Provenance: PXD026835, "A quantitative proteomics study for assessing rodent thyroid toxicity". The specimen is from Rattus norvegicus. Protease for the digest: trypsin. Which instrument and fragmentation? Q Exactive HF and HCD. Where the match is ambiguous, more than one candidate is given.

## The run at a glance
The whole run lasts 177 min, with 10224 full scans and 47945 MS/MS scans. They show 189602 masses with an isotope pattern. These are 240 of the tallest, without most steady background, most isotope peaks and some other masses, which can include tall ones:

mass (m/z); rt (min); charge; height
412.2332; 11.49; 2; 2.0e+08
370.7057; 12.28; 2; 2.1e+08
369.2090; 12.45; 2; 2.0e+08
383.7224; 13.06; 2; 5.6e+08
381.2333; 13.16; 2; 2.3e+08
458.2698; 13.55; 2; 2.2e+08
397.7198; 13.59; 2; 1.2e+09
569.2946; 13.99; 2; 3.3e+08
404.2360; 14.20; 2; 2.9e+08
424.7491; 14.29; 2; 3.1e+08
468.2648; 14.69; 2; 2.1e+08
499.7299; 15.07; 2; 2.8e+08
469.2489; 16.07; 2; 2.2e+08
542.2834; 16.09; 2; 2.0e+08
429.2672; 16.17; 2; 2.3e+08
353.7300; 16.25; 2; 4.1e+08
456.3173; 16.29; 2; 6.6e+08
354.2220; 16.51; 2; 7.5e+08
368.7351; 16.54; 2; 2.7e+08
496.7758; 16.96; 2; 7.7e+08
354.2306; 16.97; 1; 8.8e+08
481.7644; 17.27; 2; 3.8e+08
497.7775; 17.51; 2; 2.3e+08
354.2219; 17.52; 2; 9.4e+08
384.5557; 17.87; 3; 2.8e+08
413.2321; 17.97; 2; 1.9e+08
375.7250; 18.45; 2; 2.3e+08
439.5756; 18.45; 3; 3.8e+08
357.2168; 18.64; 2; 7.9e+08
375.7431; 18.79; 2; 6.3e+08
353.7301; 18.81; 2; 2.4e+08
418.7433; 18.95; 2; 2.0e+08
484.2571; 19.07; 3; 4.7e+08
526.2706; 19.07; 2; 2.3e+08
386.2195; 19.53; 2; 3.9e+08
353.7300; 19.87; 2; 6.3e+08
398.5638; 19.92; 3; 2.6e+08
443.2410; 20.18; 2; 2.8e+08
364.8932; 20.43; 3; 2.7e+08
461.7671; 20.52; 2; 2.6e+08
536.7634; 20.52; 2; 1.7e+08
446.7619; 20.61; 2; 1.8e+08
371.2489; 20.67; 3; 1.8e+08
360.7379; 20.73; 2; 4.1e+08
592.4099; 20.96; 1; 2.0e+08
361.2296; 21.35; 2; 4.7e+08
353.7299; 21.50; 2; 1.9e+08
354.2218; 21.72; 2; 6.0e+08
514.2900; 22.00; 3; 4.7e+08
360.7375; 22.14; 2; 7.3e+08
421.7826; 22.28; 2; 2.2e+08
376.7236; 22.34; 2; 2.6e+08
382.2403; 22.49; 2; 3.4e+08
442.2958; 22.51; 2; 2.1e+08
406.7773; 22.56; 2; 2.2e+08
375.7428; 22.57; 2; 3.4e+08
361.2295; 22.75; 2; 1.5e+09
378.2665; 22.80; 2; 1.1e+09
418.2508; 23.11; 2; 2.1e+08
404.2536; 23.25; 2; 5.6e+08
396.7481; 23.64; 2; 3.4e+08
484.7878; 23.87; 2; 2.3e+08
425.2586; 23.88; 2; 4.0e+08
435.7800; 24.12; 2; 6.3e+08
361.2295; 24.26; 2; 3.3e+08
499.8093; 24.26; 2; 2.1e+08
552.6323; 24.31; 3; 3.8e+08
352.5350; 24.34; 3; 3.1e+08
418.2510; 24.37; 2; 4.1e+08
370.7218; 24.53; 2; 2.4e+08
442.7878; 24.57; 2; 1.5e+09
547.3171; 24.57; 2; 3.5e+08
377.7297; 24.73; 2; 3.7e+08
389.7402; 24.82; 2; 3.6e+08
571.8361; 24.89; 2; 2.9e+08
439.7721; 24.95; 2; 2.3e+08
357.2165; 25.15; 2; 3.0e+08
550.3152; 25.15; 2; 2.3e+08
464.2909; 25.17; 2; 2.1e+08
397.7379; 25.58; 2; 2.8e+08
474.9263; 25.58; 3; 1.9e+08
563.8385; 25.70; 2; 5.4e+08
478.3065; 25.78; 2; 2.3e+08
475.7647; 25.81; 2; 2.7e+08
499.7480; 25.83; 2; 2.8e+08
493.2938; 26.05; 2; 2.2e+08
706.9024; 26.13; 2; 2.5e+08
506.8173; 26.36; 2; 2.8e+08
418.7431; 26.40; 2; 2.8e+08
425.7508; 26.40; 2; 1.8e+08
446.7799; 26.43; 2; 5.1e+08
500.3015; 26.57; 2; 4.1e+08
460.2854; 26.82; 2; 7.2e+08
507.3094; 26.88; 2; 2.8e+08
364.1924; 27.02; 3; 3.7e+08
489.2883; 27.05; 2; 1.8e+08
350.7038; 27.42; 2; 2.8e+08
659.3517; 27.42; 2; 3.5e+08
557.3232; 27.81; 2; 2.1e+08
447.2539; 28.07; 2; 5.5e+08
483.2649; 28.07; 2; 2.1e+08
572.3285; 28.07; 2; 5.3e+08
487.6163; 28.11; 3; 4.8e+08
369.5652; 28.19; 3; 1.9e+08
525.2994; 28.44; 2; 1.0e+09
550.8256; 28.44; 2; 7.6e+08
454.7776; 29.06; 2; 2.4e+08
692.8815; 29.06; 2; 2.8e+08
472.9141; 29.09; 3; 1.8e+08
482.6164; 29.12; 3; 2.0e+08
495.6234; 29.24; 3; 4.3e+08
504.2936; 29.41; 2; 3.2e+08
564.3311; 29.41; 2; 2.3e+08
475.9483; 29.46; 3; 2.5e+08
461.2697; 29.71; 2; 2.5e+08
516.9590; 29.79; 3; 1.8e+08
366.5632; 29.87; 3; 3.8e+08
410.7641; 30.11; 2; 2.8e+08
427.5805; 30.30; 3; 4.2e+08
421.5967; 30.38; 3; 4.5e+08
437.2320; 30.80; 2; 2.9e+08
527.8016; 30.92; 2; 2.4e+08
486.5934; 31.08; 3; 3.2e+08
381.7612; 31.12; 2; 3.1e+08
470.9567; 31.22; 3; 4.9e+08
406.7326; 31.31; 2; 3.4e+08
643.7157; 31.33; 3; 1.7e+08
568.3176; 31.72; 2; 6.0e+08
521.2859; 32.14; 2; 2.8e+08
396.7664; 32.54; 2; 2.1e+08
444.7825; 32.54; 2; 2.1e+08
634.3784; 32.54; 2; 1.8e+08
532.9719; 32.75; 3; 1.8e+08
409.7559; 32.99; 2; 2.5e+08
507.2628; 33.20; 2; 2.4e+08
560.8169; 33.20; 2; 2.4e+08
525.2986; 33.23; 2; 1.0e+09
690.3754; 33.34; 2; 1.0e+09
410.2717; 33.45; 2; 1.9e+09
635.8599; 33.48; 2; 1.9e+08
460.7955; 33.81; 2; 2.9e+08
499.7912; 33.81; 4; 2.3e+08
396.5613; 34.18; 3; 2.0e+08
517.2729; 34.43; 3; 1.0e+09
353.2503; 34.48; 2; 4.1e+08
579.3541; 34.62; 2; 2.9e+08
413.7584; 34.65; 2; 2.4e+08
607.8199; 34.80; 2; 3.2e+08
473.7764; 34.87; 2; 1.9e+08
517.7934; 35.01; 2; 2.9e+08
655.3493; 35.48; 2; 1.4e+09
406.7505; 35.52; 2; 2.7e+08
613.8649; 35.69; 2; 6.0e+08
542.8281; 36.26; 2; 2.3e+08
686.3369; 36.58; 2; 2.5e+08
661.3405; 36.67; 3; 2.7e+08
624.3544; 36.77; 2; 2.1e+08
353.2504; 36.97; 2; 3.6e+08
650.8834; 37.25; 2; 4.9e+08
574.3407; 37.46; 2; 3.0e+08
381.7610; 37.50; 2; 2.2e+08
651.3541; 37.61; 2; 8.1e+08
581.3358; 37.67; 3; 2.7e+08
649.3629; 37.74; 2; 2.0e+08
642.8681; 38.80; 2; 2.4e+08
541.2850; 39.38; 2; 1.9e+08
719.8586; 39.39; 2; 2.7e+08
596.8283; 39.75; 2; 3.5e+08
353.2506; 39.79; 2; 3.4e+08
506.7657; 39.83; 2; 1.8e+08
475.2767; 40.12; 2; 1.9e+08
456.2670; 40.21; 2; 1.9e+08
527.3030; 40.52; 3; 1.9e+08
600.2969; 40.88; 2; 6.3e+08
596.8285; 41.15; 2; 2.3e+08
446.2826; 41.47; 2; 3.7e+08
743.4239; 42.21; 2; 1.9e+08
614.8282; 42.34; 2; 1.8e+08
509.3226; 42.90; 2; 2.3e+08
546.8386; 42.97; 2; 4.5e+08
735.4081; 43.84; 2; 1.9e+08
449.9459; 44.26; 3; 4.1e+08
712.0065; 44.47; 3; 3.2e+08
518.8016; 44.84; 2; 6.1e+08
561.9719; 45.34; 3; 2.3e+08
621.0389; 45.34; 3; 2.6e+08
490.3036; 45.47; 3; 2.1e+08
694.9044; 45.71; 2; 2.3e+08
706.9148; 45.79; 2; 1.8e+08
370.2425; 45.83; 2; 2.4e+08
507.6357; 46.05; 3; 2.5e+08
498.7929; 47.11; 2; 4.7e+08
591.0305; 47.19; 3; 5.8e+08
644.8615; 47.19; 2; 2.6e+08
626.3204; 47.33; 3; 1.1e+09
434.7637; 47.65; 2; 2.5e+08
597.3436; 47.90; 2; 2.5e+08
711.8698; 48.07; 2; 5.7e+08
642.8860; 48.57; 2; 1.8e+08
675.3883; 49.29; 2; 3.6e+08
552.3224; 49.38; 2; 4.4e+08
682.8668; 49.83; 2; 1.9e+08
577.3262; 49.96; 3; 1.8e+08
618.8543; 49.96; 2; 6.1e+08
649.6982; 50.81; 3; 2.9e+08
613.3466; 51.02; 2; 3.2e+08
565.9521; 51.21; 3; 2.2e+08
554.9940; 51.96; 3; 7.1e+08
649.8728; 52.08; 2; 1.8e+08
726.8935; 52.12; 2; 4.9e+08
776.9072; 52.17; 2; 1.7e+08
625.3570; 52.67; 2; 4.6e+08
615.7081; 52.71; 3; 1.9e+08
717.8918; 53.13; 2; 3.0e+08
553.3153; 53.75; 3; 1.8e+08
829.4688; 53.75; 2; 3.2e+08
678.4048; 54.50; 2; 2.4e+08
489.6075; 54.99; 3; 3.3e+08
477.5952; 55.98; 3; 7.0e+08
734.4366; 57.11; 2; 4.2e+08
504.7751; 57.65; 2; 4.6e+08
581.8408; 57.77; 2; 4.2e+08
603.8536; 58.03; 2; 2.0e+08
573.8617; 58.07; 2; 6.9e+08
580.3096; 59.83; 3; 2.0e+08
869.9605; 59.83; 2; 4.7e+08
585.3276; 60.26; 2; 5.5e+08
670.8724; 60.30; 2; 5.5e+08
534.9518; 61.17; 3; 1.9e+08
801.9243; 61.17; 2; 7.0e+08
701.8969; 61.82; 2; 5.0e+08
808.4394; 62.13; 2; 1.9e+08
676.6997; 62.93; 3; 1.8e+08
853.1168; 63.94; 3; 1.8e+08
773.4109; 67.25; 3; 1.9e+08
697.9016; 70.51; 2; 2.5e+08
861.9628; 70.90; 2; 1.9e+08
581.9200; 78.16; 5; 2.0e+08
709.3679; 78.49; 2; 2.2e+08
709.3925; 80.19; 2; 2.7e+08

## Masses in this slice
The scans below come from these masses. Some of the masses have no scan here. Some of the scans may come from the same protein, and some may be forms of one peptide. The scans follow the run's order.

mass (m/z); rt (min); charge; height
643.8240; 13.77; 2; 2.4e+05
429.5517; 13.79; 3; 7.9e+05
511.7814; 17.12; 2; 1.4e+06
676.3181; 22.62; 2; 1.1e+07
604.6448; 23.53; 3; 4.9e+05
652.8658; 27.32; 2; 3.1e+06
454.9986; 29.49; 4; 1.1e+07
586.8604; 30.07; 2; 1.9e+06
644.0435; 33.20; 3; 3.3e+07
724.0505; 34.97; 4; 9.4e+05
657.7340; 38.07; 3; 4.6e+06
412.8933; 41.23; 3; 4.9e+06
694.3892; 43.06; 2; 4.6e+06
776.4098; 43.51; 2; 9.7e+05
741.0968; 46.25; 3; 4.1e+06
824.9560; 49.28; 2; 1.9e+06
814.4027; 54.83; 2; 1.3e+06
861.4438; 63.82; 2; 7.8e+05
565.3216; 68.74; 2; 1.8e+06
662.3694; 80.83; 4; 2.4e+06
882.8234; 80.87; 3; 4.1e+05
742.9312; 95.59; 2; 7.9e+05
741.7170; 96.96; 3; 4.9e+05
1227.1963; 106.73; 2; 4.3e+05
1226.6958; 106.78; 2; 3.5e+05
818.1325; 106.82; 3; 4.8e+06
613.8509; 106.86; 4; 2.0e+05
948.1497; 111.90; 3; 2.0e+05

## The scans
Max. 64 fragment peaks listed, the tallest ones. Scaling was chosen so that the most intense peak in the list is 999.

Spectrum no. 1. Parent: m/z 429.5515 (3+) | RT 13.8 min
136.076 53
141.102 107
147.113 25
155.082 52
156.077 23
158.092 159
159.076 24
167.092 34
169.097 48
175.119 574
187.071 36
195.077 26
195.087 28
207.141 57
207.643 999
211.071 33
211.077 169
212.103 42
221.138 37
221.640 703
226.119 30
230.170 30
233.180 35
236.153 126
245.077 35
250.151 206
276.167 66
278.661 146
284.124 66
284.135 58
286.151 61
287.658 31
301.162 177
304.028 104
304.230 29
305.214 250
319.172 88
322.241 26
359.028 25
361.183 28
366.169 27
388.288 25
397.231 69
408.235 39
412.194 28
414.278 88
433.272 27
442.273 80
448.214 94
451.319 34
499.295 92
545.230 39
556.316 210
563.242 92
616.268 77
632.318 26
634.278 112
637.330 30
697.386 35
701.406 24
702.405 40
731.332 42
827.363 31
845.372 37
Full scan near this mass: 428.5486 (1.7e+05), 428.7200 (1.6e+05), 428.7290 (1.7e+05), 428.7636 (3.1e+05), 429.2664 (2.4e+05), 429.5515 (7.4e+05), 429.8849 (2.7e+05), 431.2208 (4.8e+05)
Assigned peaks:
mz,ion
175.119,y1
634.278,y5
731.332,y6
366.169,y6^2+
845.372,y8
442.273,b1
221.640,b1^2+
499.295,b2
250.151,b2^2+
556.316,b3
278.661,b3^2+
158.092,y1-17
616.268,y5-18
827.363,y8-18
414.278,a1
155.082,GP internal
212.103,GGP internal
226.119,PQ internal
305.214,cleaved tag
Rank 1: (tmtpro)-HGGPQDTDR, probability 95%

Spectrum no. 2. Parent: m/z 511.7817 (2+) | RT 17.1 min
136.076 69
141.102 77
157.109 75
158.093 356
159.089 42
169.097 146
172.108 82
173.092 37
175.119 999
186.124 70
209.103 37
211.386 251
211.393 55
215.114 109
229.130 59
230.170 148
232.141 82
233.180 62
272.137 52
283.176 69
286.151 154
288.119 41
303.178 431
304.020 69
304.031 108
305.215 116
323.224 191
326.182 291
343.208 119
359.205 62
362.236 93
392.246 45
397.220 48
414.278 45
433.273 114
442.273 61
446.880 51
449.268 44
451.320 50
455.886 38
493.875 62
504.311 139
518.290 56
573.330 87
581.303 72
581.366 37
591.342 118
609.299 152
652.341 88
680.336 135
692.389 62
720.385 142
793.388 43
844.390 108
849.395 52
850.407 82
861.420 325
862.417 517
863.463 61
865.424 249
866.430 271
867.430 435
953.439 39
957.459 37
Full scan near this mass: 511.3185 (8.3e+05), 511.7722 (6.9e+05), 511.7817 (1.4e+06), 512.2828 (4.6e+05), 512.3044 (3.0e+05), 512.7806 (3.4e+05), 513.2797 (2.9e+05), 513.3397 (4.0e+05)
Assigned peaks:
mz,ion
175.119,y1
232.141,y2
303.178,y3
362.236,b1
433.273,b2
504.311,b3
591.342,b4
720.385,b5
157.109,y1-18
158.093,y1-17
215.114,y2-17
286.151,y3-17
573.330,b4-18
692.389,a5
288.119,ASE internal
305.215,cleaved tag
Rank 1: (tmtpro)-GAASEAGR, probability 99%

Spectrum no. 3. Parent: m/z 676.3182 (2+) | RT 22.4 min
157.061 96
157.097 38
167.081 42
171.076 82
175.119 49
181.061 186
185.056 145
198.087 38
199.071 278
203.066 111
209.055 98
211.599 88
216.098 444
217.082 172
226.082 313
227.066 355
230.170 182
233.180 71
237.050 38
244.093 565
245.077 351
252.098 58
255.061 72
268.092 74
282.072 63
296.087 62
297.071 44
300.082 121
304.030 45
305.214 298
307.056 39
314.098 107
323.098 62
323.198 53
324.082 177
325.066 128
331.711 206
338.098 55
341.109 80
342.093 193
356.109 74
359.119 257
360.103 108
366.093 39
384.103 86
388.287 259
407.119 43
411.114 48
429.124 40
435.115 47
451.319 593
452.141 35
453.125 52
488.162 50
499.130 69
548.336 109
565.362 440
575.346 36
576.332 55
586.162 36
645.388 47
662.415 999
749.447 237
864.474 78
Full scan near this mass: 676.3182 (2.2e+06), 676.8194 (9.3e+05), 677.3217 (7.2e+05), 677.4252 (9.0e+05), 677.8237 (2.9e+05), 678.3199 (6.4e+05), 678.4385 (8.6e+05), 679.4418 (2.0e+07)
Assigned peaks: -
Rank 1: none found

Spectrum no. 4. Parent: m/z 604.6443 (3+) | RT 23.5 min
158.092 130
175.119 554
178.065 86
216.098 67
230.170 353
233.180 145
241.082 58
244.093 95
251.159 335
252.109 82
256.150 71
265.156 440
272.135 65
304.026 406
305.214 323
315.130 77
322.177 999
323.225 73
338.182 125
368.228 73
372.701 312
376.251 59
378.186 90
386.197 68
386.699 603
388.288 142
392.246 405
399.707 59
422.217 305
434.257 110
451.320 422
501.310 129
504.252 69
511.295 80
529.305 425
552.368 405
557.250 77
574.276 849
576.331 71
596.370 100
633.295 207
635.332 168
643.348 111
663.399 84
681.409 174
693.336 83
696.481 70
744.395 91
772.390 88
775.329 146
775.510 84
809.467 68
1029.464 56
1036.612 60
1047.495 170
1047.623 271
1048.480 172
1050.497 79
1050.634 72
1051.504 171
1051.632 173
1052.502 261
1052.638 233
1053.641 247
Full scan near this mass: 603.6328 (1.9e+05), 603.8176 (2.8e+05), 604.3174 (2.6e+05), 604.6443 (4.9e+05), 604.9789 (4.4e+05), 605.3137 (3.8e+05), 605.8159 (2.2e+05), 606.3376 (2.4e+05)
Assigned peaks:
mz,ion
451.320,y1
552.368,y2
681.409,y3
809.467,y4
392.246,b1
529.305,b2
265.156,b2^2+
643.348,b3
322.177,b3^2+
772.390,b4
386.699,b4^2+
422.217,b5^2+
663.399,y3-18
511.295,b2-18
256.150,b2-18^2+
378.186,b4-17^2+
501.310,a2
744.395,a4
315.130,NEA internal
305.214,cleaved tag
Rank 1: (tmtpro)-SHNEAC(cam)QETK(tmtpro), probability 99%

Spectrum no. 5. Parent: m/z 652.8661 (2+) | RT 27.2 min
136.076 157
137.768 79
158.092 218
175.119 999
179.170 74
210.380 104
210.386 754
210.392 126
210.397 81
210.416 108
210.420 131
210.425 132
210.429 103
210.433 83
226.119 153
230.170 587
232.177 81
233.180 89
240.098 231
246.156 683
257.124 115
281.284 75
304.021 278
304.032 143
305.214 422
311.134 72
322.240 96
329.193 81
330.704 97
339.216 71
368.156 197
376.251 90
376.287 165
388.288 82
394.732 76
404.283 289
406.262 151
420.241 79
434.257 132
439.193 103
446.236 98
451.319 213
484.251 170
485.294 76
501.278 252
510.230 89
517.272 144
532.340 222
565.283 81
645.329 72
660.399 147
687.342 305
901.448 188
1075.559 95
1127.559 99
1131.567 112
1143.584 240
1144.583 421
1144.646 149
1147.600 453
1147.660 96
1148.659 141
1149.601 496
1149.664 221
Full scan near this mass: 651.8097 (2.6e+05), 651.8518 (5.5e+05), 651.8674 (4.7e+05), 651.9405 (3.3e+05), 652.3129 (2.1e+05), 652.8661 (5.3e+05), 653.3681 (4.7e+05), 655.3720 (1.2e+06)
Assigned peaks:
mz,ion
175.119,y1
246.156,y2
446.236,y4
517.272,y5
645.329,y6
901.448,y8
404.283,b1
532.340,b2
660.399,b3
158.092,y1-17
376.287,a1
305.214,cleaved tag
Rank 1: (tmtpro)-VQQQAAEAR, probability 99%

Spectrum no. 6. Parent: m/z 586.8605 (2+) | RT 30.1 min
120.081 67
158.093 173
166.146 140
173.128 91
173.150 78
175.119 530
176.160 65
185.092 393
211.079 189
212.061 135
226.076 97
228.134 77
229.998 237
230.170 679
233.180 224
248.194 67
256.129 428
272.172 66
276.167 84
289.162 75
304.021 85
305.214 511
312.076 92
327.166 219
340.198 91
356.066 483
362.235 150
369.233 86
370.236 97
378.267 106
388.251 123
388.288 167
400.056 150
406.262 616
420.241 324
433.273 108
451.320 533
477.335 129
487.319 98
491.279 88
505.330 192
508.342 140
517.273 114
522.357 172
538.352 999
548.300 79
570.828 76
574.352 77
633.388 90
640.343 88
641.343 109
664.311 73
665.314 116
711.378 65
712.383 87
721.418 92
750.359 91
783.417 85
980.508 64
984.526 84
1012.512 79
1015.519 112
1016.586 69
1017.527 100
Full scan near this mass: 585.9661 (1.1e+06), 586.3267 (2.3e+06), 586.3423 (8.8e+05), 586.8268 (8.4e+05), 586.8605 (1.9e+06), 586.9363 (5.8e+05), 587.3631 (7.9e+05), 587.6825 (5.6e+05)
Assigned peaks: -
Rank 1: not identified

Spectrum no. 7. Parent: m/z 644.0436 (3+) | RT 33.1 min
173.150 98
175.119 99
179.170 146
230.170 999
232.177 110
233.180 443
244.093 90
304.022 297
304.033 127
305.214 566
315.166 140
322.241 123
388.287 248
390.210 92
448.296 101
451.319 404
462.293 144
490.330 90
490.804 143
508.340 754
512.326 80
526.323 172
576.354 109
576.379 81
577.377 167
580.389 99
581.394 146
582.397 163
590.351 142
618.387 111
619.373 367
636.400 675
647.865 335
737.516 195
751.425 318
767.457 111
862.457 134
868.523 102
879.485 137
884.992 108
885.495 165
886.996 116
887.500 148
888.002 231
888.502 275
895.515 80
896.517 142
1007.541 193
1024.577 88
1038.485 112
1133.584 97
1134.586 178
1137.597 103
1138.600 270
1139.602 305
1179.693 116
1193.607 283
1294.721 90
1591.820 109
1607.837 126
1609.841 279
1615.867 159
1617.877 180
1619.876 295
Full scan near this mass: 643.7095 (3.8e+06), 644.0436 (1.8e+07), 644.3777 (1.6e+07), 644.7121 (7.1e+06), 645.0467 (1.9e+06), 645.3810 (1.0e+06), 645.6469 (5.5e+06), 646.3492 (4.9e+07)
Assigned peaks: -
Rank 1: no peptide assigned

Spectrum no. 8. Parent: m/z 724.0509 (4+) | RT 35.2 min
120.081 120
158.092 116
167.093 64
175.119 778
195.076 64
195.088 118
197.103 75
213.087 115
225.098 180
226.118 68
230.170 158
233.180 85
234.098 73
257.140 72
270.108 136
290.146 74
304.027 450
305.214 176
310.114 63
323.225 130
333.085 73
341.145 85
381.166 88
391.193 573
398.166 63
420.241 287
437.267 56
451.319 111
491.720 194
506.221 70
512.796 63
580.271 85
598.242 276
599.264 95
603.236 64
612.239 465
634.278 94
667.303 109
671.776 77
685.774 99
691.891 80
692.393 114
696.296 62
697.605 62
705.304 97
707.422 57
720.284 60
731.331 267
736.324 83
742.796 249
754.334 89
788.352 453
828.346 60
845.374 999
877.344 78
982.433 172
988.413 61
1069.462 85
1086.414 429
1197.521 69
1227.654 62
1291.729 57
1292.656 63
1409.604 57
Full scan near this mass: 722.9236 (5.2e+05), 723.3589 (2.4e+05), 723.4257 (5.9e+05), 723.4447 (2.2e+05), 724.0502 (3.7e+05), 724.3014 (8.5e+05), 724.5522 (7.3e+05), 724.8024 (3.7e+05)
Against scan 1, this peptide measures about 1606.54 Da heavier. The peaks in common include that scan's y1, y5, y6 and y8.
Assigned peaks:
mz,ion
175.119,y1
290.146,y2
391.193,y3
506.221,y4
634.278,y5
731.331,y6
788.352,y7
845.374,y8
982.433,y9
491.720,y9^2+
1069.462,y10
1197.521,y12
599.264,y12^2+
1409.604,y14
705.304,y14^2+
420.241,b1
580.271,b2
667.303,b3
754.334,b4
1086.414,b7
612.239,b8^2+
685.774,b9^2+
742.796,b10^2+
877.344,b13^2+
158.092,y1-17
828.346,y8-17
696.296,y14-18^2+
736.324,b4-18
603.236,b8-18^2+
167.093,HG-28 internal
195.088,HG internal
197.103,SH-28 internal
213.087,PD internal
225.098,SH internal
226.118,PQ internal
270.108,PDG internal
310.114,GDH internal
333.085,C(cam)GD internal
341.145,PQD internal
398.166,GPQD internal
120.081,immonium F
305.214,cleaved tag
Rank 1: (tmtpro)-DC(cam)SSC(cam)GDHFNPDGASHGGPQDTDR, probability 99%

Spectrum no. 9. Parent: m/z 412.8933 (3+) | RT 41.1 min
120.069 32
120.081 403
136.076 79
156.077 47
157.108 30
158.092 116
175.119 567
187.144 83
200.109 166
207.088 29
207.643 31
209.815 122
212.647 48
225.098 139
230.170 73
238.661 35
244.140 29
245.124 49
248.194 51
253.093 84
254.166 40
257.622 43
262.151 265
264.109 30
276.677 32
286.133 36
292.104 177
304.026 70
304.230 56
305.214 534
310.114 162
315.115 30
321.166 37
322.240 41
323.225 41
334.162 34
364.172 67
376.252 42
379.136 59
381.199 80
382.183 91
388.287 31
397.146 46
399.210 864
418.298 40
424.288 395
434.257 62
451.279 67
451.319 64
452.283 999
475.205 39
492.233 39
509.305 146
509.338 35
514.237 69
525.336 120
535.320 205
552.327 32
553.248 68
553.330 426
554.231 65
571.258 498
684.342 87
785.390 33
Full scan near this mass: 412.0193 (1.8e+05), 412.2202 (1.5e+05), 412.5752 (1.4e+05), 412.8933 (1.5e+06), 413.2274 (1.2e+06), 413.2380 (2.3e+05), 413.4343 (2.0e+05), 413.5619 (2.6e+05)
Assigned peaks:
mz,ion
175.119,y1
262.151,y2
399.210,y3
200.109,y3^2+
514.237,y4
257.622,y4^2+
571.258,y5
286.133,y5^2+
684.342,y6
785.390,y7
452.283,b1
553.330,b2
157.108,y1-18
158.092,y1-17
244.140,y2-18
245.124,y2-17
381.199,y3-18
382.183,y3-17
553.248,y5-18
554.231,y5-17
334.162,y6-17^2+
535.320,b2-18
424.288,a1
525.336,a2
207.088,HS-18 internal
225.098,HS internal
253.093,DH internal
310.114,GDH internal
397.146,GDHS internal
120.081,immonium F
305.214,cleaved tag
Rank 1: (tmtpro)-FTIGDHSR, probability 99%

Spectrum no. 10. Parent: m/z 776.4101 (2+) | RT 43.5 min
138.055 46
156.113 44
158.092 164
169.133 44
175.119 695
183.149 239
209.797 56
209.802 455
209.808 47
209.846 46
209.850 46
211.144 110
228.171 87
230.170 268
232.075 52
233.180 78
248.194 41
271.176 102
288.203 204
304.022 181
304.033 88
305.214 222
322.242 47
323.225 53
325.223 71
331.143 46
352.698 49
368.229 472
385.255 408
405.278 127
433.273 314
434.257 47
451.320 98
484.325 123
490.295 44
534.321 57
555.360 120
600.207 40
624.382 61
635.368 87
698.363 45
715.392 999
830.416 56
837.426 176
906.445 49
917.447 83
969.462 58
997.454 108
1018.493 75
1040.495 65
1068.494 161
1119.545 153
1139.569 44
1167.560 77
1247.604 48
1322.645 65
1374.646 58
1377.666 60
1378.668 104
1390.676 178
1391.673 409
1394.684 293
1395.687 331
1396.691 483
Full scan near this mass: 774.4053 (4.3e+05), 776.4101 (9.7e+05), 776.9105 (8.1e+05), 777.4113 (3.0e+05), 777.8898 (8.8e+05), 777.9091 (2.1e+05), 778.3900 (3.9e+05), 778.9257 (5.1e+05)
Assigned peaks:
mz,ion
175.119,y1
288.203,y2
385.255,y3
484.325,y4
555.360,y5
715.392,y6
830.416,y7
917.447,y8
1018.493,y9
1119.545,y10
433.273,b1
534.321,b2
635.368,b3
837.426,b5
997.454,b6
1068.494,b7
1167.560,b8
158.092,y1-17
271.176,y2-17
368.229,y3-17
698.363,y6-17
405.278,a1
969.462,a6
1040.495,a7
1139.569,a8
183.149,PI-28 internal
211.144,PI internal
232.075,C(cam)A internal
331.143,C(cam)AV internal
305.214,cleaved tag
Rank 1: (tmtpro)-QTTSDC(cam)AVPIR, probability 99%

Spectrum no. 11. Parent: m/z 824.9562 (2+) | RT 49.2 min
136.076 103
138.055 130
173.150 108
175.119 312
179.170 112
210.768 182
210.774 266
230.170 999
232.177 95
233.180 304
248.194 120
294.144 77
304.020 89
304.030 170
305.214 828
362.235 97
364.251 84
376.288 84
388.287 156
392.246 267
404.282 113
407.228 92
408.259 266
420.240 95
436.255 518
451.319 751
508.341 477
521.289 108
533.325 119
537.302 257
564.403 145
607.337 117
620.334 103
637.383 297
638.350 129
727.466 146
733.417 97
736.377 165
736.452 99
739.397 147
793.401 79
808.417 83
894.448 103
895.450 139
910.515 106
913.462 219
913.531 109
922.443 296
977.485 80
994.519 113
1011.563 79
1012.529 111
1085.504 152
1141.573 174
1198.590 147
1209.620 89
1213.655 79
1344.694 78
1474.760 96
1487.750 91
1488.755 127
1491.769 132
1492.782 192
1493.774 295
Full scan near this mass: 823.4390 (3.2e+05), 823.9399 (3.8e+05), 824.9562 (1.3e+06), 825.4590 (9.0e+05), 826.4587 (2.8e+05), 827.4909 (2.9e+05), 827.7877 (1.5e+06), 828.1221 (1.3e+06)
Assigned peaks:
mz,ion
451.319,y1
508.341,y2
637.383,y3
736.452,y4
910.515,y6
1011.563,y7
1213.655,y9
607.337,y9^2+
436.255,b1
537.302,b2
638.350,b3
739.397,b4
913.462,b6
1012.529,b7
1141.573,b8
1198.590,b9
620.334,b3-18
808.417,b5-18
895.450,b6-18
994.519,b7-18
408.259,a1
305.214,cleaved tag
Rank 1: (tmtpro)-MTTTSSVEGK(tmtpro), probability 99%

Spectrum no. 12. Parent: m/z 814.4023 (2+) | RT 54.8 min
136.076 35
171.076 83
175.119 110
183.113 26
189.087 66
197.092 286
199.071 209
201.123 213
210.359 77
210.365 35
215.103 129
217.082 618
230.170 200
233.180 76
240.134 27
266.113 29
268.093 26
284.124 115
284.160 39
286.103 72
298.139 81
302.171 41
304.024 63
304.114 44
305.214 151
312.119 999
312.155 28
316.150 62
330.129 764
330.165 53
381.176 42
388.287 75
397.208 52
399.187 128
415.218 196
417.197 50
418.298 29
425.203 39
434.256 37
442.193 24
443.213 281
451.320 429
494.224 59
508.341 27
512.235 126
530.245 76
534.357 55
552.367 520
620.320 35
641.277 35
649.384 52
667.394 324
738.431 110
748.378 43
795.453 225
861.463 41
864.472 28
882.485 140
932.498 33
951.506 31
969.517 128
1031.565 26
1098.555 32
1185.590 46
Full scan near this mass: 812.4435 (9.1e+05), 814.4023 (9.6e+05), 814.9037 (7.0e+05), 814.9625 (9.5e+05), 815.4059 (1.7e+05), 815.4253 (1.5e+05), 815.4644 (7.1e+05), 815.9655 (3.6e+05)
Assigned peaks:
mz,ion
451.320,y1
552.367,y2
667.394,y3
738.431,y4
795.453,y5
882.485,y6
969.517,y7
1098.555,y8
1185.590,y9
215.103,b2
330.129,b3
443.213,b4
530.245,b5
534.357,y2-18
649.384,y3-18
864.472,y6-18
951.506,y7-18
197.092,b2-18
312.119,b3-18
425.203,b4-18
512.235,b5-18
641.277,b6-18
415.218,a4
183.113,IS-18 internal
189.087,TD-28 internal
199.071,TD-18 internal
201.123,IS internal
217.082,TD internal
286.103,SES-18 internal
298.139,DIS-18 internal
304.114,SES internal
312.155,TDI-18 internal
316.150,DIS internal
330.165,TDI internal
417.197,TDIS internal
305.214,cleaved tag
Rank 1: (ac)-ATDISESSGADTK(tmtpro), probability 99%
Further peaks fit a co-eluting peptide: (tmtpro)-EGEAGIAVM(ox)K(tmtpro) [z=2] - b3 620.320, b5 748.378, b6 861.463, b7 932.498, b8 1031.565

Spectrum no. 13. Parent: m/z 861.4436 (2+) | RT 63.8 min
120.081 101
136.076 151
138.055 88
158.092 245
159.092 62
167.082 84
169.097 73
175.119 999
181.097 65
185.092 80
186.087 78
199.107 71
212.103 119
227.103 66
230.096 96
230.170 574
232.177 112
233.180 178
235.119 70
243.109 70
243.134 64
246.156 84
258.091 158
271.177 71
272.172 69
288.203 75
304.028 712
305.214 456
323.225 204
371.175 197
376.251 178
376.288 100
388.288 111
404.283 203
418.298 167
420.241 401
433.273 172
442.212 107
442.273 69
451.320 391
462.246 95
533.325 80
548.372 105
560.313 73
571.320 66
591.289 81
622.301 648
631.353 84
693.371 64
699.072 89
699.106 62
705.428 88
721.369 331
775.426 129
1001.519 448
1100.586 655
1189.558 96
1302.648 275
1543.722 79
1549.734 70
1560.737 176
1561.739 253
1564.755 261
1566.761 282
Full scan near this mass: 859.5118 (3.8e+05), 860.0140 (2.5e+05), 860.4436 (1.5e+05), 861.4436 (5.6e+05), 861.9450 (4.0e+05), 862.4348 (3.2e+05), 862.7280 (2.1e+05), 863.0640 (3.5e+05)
Assigned peaks:
mz,ion
175.119,y1
288.203,y2
560.313,y5
631.353,y6
1001.519,y9
1100.586,y10
1302.648,y12
420.241,b1
622.301,b3
721.369,b4
158.092,y1-17
271.177,y2-17
693.371,a4
371.175,PC(cam)I internal
442.212,PC(cam)IA internal
305.214,cleaved tag
Rank 1: (tmtpro)-DSDVPC(cam)IASGQLR, probability 99%

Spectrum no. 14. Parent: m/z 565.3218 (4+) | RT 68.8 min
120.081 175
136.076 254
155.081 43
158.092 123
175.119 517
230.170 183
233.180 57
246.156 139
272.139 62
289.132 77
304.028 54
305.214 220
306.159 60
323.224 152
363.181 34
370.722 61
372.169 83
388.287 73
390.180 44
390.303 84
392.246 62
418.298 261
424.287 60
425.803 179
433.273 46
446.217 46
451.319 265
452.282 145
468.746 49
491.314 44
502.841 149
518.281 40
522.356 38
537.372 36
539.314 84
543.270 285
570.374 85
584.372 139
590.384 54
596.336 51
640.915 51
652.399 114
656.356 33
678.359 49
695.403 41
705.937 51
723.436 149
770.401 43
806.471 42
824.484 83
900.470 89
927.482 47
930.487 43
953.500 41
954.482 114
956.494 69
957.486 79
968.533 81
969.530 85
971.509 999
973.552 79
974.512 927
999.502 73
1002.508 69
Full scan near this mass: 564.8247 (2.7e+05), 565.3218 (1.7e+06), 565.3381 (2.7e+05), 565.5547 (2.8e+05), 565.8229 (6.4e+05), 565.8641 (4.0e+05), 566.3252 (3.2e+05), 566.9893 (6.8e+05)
Assigned peaks:
mz,ion
175.119,y1
306.159,y2
418.298,b1
425.803,b2^2+
502.841,b4^2+
584.372,b5^2+
640.915,b6^2+
158.092,y1-17
289.132,y2-17
446.217,y4-64
543.270,y5-64
656.356,y6-64
390.303,a1
136.076,immonium Y
305.214,cleaved tag
Rank 1: (tmtpro)-LK(tmtpro)PGYLEQLPGM(ox)MR isolated at M+1, probability 90%; or (tmtpro)-LK(tmtpro)PGYLEQLP(ox)GMMR isolated at M+1, probability 5%

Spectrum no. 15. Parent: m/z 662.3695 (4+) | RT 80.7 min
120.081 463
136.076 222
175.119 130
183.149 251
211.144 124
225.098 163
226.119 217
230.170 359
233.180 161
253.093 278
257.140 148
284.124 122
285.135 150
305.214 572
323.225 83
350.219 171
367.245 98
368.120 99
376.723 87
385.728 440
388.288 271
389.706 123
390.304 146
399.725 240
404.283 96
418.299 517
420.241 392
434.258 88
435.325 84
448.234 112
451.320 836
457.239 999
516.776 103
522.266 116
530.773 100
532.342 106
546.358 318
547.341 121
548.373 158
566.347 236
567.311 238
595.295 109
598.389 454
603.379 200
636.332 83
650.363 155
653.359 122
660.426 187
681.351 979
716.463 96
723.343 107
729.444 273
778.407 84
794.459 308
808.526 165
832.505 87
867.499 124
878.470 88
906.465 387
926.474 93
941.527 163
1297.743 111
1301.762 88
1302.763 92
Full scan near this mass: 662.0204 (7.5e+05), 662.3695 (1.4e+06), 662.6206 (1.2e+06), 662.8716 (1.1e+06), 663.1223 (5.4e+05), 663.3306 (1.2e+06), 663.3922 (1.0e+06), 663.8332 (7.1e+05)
Assigned peaks:
mz,ion
451.320,y1
598.389,y2
808.526,y4
729.444,y10^2+
867.499,y12^2+
418.299,b1
546.358,b2
399.725,b4^2+
457.239,b5^2+
530.773,b6^2+
595.295,b7^2+
778.407,b10^2+
448.234,b5-18^2+
522.266,b6-17^2+
390.304,a1
284.124,PGE internal
367.245,PLR internal
368.120,DHD internal
650.363,PLRPGE internal
120.081,immonium F
305.214,cleaved tag
Rank 1: (tmtpro)-LQDHDFEPLRPGEPIFK(tmtpro), probability 99%
Further peaks fit a co-eluting peptide: (tmtpro)-DFNPQHFLDDK(tmtpro) [z=3] - y2 566.347, b2 567.311, b3 681.351, y4 794.459, b5 906.465, y5 941.527

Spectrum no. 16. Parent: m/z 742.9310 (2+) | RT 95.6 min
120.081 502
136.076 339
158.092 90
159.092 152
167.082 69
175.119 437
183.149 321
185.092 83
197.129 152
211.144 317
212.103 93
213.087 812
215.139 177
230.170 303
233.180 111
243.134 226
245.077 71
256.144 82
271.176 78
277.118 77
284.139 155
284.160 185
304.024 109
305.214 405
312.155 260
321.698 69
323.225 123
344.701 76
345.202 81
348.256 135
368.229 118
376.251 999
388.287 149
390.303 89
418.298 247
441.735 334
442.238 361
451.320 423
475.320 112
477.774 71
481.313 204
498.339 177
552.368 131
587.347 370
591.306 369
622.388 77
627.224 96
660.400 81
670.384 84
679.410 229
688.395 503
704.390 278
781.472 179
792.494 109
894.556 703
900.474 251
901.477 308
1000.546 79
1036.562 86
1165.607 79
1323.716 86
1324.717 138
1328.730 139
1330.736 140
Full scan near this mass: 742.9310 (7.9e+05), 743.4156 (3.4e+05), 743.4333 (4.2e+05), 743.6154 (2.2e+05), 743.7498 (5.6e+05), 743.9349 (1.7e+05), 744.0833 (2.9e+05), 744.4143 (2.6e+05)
Assigned peaks:
mz,ion
175.119,y1
498.339,y4
781.472,y6
894.556,y7
591.306,b3
704.390,b4
158.092,y1-17
271.176,y2-17
481.313,y4-17
159.092,immonium W
305.214,cleaved tag
Rank 1: (tmtpro)-NGDLPWPLLR, probability 90%

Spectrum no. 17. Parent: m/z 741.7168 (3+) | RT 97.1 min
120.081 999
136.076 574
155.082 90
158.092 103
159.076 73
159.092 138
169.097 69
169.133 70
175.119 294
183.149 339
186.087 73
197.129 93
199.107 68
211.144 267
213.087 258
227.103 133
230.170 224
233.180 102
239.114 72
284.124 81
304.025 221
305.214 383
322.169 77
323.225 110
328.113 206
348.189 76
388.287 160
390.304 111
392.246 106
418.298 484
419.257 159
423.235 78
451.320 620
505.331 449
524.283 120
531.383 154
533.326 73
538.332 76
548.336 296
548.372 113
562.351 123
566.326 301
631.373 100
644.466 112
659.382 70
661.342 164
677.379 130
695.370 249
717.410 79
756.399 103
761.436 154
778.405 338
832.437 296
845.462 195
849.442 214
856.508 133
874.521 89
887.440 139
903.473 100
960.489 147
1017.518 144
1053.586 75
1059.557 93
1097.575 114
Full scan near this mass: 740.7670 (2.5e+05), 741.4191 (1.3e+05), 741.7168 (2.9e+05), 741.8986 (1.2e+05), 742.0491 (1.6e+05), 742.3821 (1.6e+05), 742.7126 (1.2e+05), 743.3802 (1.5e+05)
Assigned peaks:
mz,ion
175.119,y1
423.235,y3
524.283,y4
661.342,y5
845.462,y7
960.489,y8
1059.557,y9
418.298,b1
505.331,b2
717.410,b4
832.437,b5
903.473,b6
1017.518,b7
158.092,y1-17
322.169,y5-18^2+
390.304,a1
328.113,PDD internal
120.081,immonium F
305.214,cleaved tag
Rank 1: (tmtpro)-LSPDDANFVDAIHTFTR, probability 99%

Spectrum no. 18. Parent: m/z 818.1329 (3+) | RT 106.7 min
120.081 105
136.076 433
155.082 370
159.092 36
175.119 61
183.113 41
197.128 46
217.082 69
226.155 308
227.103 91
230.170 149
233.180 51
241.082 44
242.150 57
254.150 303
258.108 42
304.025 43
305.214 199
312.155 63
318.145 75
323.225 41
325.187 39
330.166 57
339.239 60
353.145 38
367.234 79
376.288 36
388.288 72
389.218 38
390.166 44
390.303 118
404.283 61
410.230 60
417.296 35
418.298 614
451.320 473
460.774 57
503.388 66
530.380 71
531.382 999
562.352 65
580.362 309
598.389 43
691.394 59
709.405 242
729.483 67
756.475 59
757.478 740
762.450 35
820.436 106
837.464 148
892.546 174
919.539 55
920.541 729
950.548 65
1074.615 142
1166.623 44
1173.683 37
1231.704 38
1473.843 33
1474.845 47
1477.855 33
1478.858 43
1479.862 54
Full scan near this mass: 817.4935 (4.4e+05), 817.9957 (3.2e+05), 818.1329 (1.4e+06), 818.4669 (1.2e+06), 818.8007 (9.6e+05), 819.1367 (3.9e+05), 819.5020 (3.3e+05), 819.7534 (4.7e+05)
Assigned peaks:
mz,ion
451.320,y1
580.362,y2
709.405,y3
837.464,y4
950.548,y5
1166.623,y7
418.298,b1
531.382,b2
757.478,b4
920.541,b5
1074.615,b7
1173.683,b8
562.352,y2-18
691.394,y3-18
820.436,y4-17
410.230,y4-18^2+
390.303,a1
503.388,a2
729.483,a4
892.546,a5
155.082,PG internal
217.082,SE internal
227.103,PE internal
242.150,IQ internal
254.150,PGV internal
258.108,QE internal
312.155,LSE-18 internal
318.145,YPG internal
330.166,LSE internal
367.234,PGVL internal
390.166,PEY internal
136.076,immonium Y
305.214,cleaved tag
Rank 1: (tmtpro)-LLPEYPGVLSEIQEEK(tmtpro), probability 99%

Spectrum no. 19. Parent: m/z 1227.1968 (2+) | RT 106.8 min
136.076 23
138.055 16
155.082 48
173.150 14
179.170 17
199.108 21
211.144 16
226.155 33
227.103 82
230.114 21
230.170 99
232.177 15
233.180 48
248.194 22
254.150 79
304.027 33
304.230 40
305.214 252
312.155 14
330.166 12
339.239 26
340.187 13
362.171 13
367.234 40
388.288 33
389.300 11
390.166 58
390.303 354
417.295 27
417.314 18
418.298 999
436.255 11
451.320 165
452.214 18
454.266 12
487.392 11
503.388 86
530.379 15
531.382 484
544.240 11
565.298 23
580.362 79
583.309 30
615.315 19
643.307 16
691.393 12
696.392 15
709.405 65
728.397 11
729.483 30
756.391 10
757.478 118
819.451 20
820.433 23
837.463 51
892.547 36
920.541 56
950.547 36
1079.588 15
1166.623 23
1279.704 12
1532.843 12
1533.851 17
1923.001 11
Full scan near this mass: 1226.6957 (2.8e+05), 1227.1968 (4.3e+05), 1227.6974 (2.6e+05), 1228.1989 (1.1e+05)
Assigned peaks:
mz,ion
451.320,y1
580.362,y2
709.405,y3
837.463,y4
950.547,y5
1079.588,y6
1166.623,y7
1279.704,y8
1532.843,y11
418.298,b1
531.382,b2
757.478,b4
920.541,b5
691.393,y3-18
819.451,y4-18
820.433,y4-17
390.303,a1
503.388,a2
729.483,a4
892.547,a5
155.082,PG internal
199.108,PE-28 internal
211.144,LP internal
227.103,PE internal
254.150,PGV internal
312.155,LSE-18 internal
330.166,LSE internal
340.187,LPE internal
367.234,PGVL internal
390.166,PEY internal
454.266,PGVLS internal
544.240,PEYPG internal
583.309,PGVLSE internal
643.307,PEYPGV internal
136.076,immonium Y
305.214,cleaved tag
1533.851,y11 isotope
Rank 1: (tmtpro)-LLPEYPGVLSEIQEEK(tmtpro) isolated at M+1, probability 99%

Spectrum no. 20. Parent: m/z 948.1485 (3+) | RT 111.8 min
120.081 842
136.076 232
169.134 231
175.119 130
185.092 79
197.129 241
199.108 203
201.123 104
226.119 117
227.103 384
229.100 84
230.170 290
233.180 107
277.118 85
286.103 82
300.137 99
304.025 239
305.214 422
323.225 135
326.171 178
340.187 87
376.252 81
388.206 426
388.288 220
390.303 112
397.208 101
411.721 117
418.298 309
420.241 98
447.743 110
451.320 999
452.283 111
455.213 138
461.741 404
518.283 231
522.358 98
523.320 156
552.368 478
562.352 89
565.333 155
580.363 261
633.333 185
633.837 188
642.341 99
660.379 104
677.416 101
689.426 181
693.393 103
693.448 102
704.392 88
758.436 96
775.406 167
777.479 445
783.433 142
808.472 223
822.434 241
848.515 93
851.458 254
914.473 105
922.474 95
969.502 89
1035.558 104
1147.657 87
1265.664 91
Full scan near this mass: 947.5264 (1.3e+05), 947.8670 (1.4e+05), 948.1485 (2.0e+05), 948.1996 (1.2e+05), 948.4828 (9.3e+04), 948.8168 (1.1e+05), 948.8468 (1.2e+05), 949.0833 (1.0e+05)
Assigned peaks:
mz,ion
451.320,y1
580.363,y2
693.448,y3
808.472,y4
1147.657,y7
418.298,b1
565.333,b2
693.393,b3
822.434,b4
969.502,b5
562.352,y2-18
758.436,b4-64
390.303,a1
340.187,PEI internal
455.213,PEID internal
120.081,immonium F
305.214,cleaved tag
Rank 1: (tmtpro)-IM(ox)QEFESDTFFPEIDLEK(tmtpro), probability 99%

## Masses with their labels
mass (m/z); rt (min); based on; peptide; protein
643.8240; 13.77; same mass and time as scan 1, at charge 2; (tmtpro)-HGGPQDTDR; Ccs
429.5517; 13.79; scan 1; (tmtpro)-HGGPQDTDR; Ccs
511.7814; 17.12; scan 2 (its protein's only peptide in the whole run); (tmtpro)-GAASEAGR; Fam50a (rests on one peptide)
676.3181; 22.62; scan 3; unlabelled; -
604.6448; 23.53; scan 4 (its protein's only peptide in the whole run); (tmtpro)-SHNEAC(cam)QETK(tmtpro); Lemd3 (rests on one peptide)
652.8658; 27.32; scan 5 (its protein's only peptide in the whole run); (tmtpro)-VQQQAAEAR; Gadd45gip1 (rests on one peptide)
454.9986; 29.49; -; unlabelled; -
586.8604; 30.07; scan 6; unlabelled; -
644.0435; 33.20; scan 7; unlabelled; -
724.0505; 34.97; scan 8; (tmtpro)-DC(cam)SSC(cam)GDHFNPDGASHGGPQDTDR; Ccs
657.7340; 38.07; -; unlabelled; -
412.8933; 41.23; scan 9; (tmtpro)-FTIGDHSR; Wdr1
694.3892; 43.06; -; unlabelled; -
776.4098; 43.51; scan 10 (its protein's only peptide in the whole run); (tmtpro)-QTTSDC(cam)AVPIR; Acacb (rests on one peptide)
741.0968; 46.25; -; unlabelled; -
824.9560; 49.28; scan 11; (tmtpro)-MTTTSSVEGK(tmtpro); Dhfr
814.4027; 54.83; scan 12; (ac)-ATDISESSGADTK(tmtpro); Denr
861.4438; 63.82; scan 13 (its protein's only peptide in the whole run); (tmtpro)-DSDVPC(cam)IASGQLR; Cd163 (rests on one peptide)
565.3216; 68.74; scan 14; (tmtpro)-LK(tmtpro)PGYLEQLPGM(ox)MR isolated at M+1 (site uncertain); Gstm7
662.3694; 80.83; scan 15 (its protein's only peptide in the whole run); (tmtpro)-LQDHDFEPLRPGEPIFK(tmtpro); Acy3 (rests on one peptide)
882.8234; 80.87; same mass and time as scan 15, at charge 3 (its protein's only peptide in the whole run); (tmtpro)-LQDHDFEPLRPGEPIFK(tmtpro); Acy3 (rests on one peptide)
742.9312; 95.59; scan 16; (tmtpro)-NGDLPWPLLR; Dhfr
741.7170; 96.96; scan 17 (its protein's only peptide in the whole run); (tmtpro)-LSPDDANFVDAIHTFTR; Lipc (rests on one peptide)
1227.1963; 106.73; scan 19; (tmtpro)-LLPEYPGVLSEIQEEK(tmtpro) isolated at M+1; Dhfr
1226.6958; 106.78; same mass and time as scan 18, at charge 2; (tmtpro)-LLPEYPGVLSEIQEEK(tmtpro); Dhfr
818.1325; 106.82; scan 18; (tmtpro)-LLPEYPGVLSEIQEEK(tmtpro); Dhfr
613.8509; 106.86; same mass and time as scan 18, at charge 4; (tmtpro)-LLPEYPGVLSEIQEEK(tmtpro); Dhfr
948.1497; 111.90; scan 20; (tmtpro)-IM(ox)QEFESDTFFPEIDLEK(tmtpro); Dhfr

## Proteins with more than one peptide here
- Scans 1 and 8: 2 peptides of Copper chaperone for superoxide dismutase (Ccs, Q9JK72). These scans cover residues 140-163 of its 274 residues.
- Scans 11, 16, 18, 19 and 20: 4 peptides of Dihydrofolate reductase (Dhfr, Q920D2). These scans cover residues 20-29, 38-47, 139-156 and 159-174 of its 187 residues.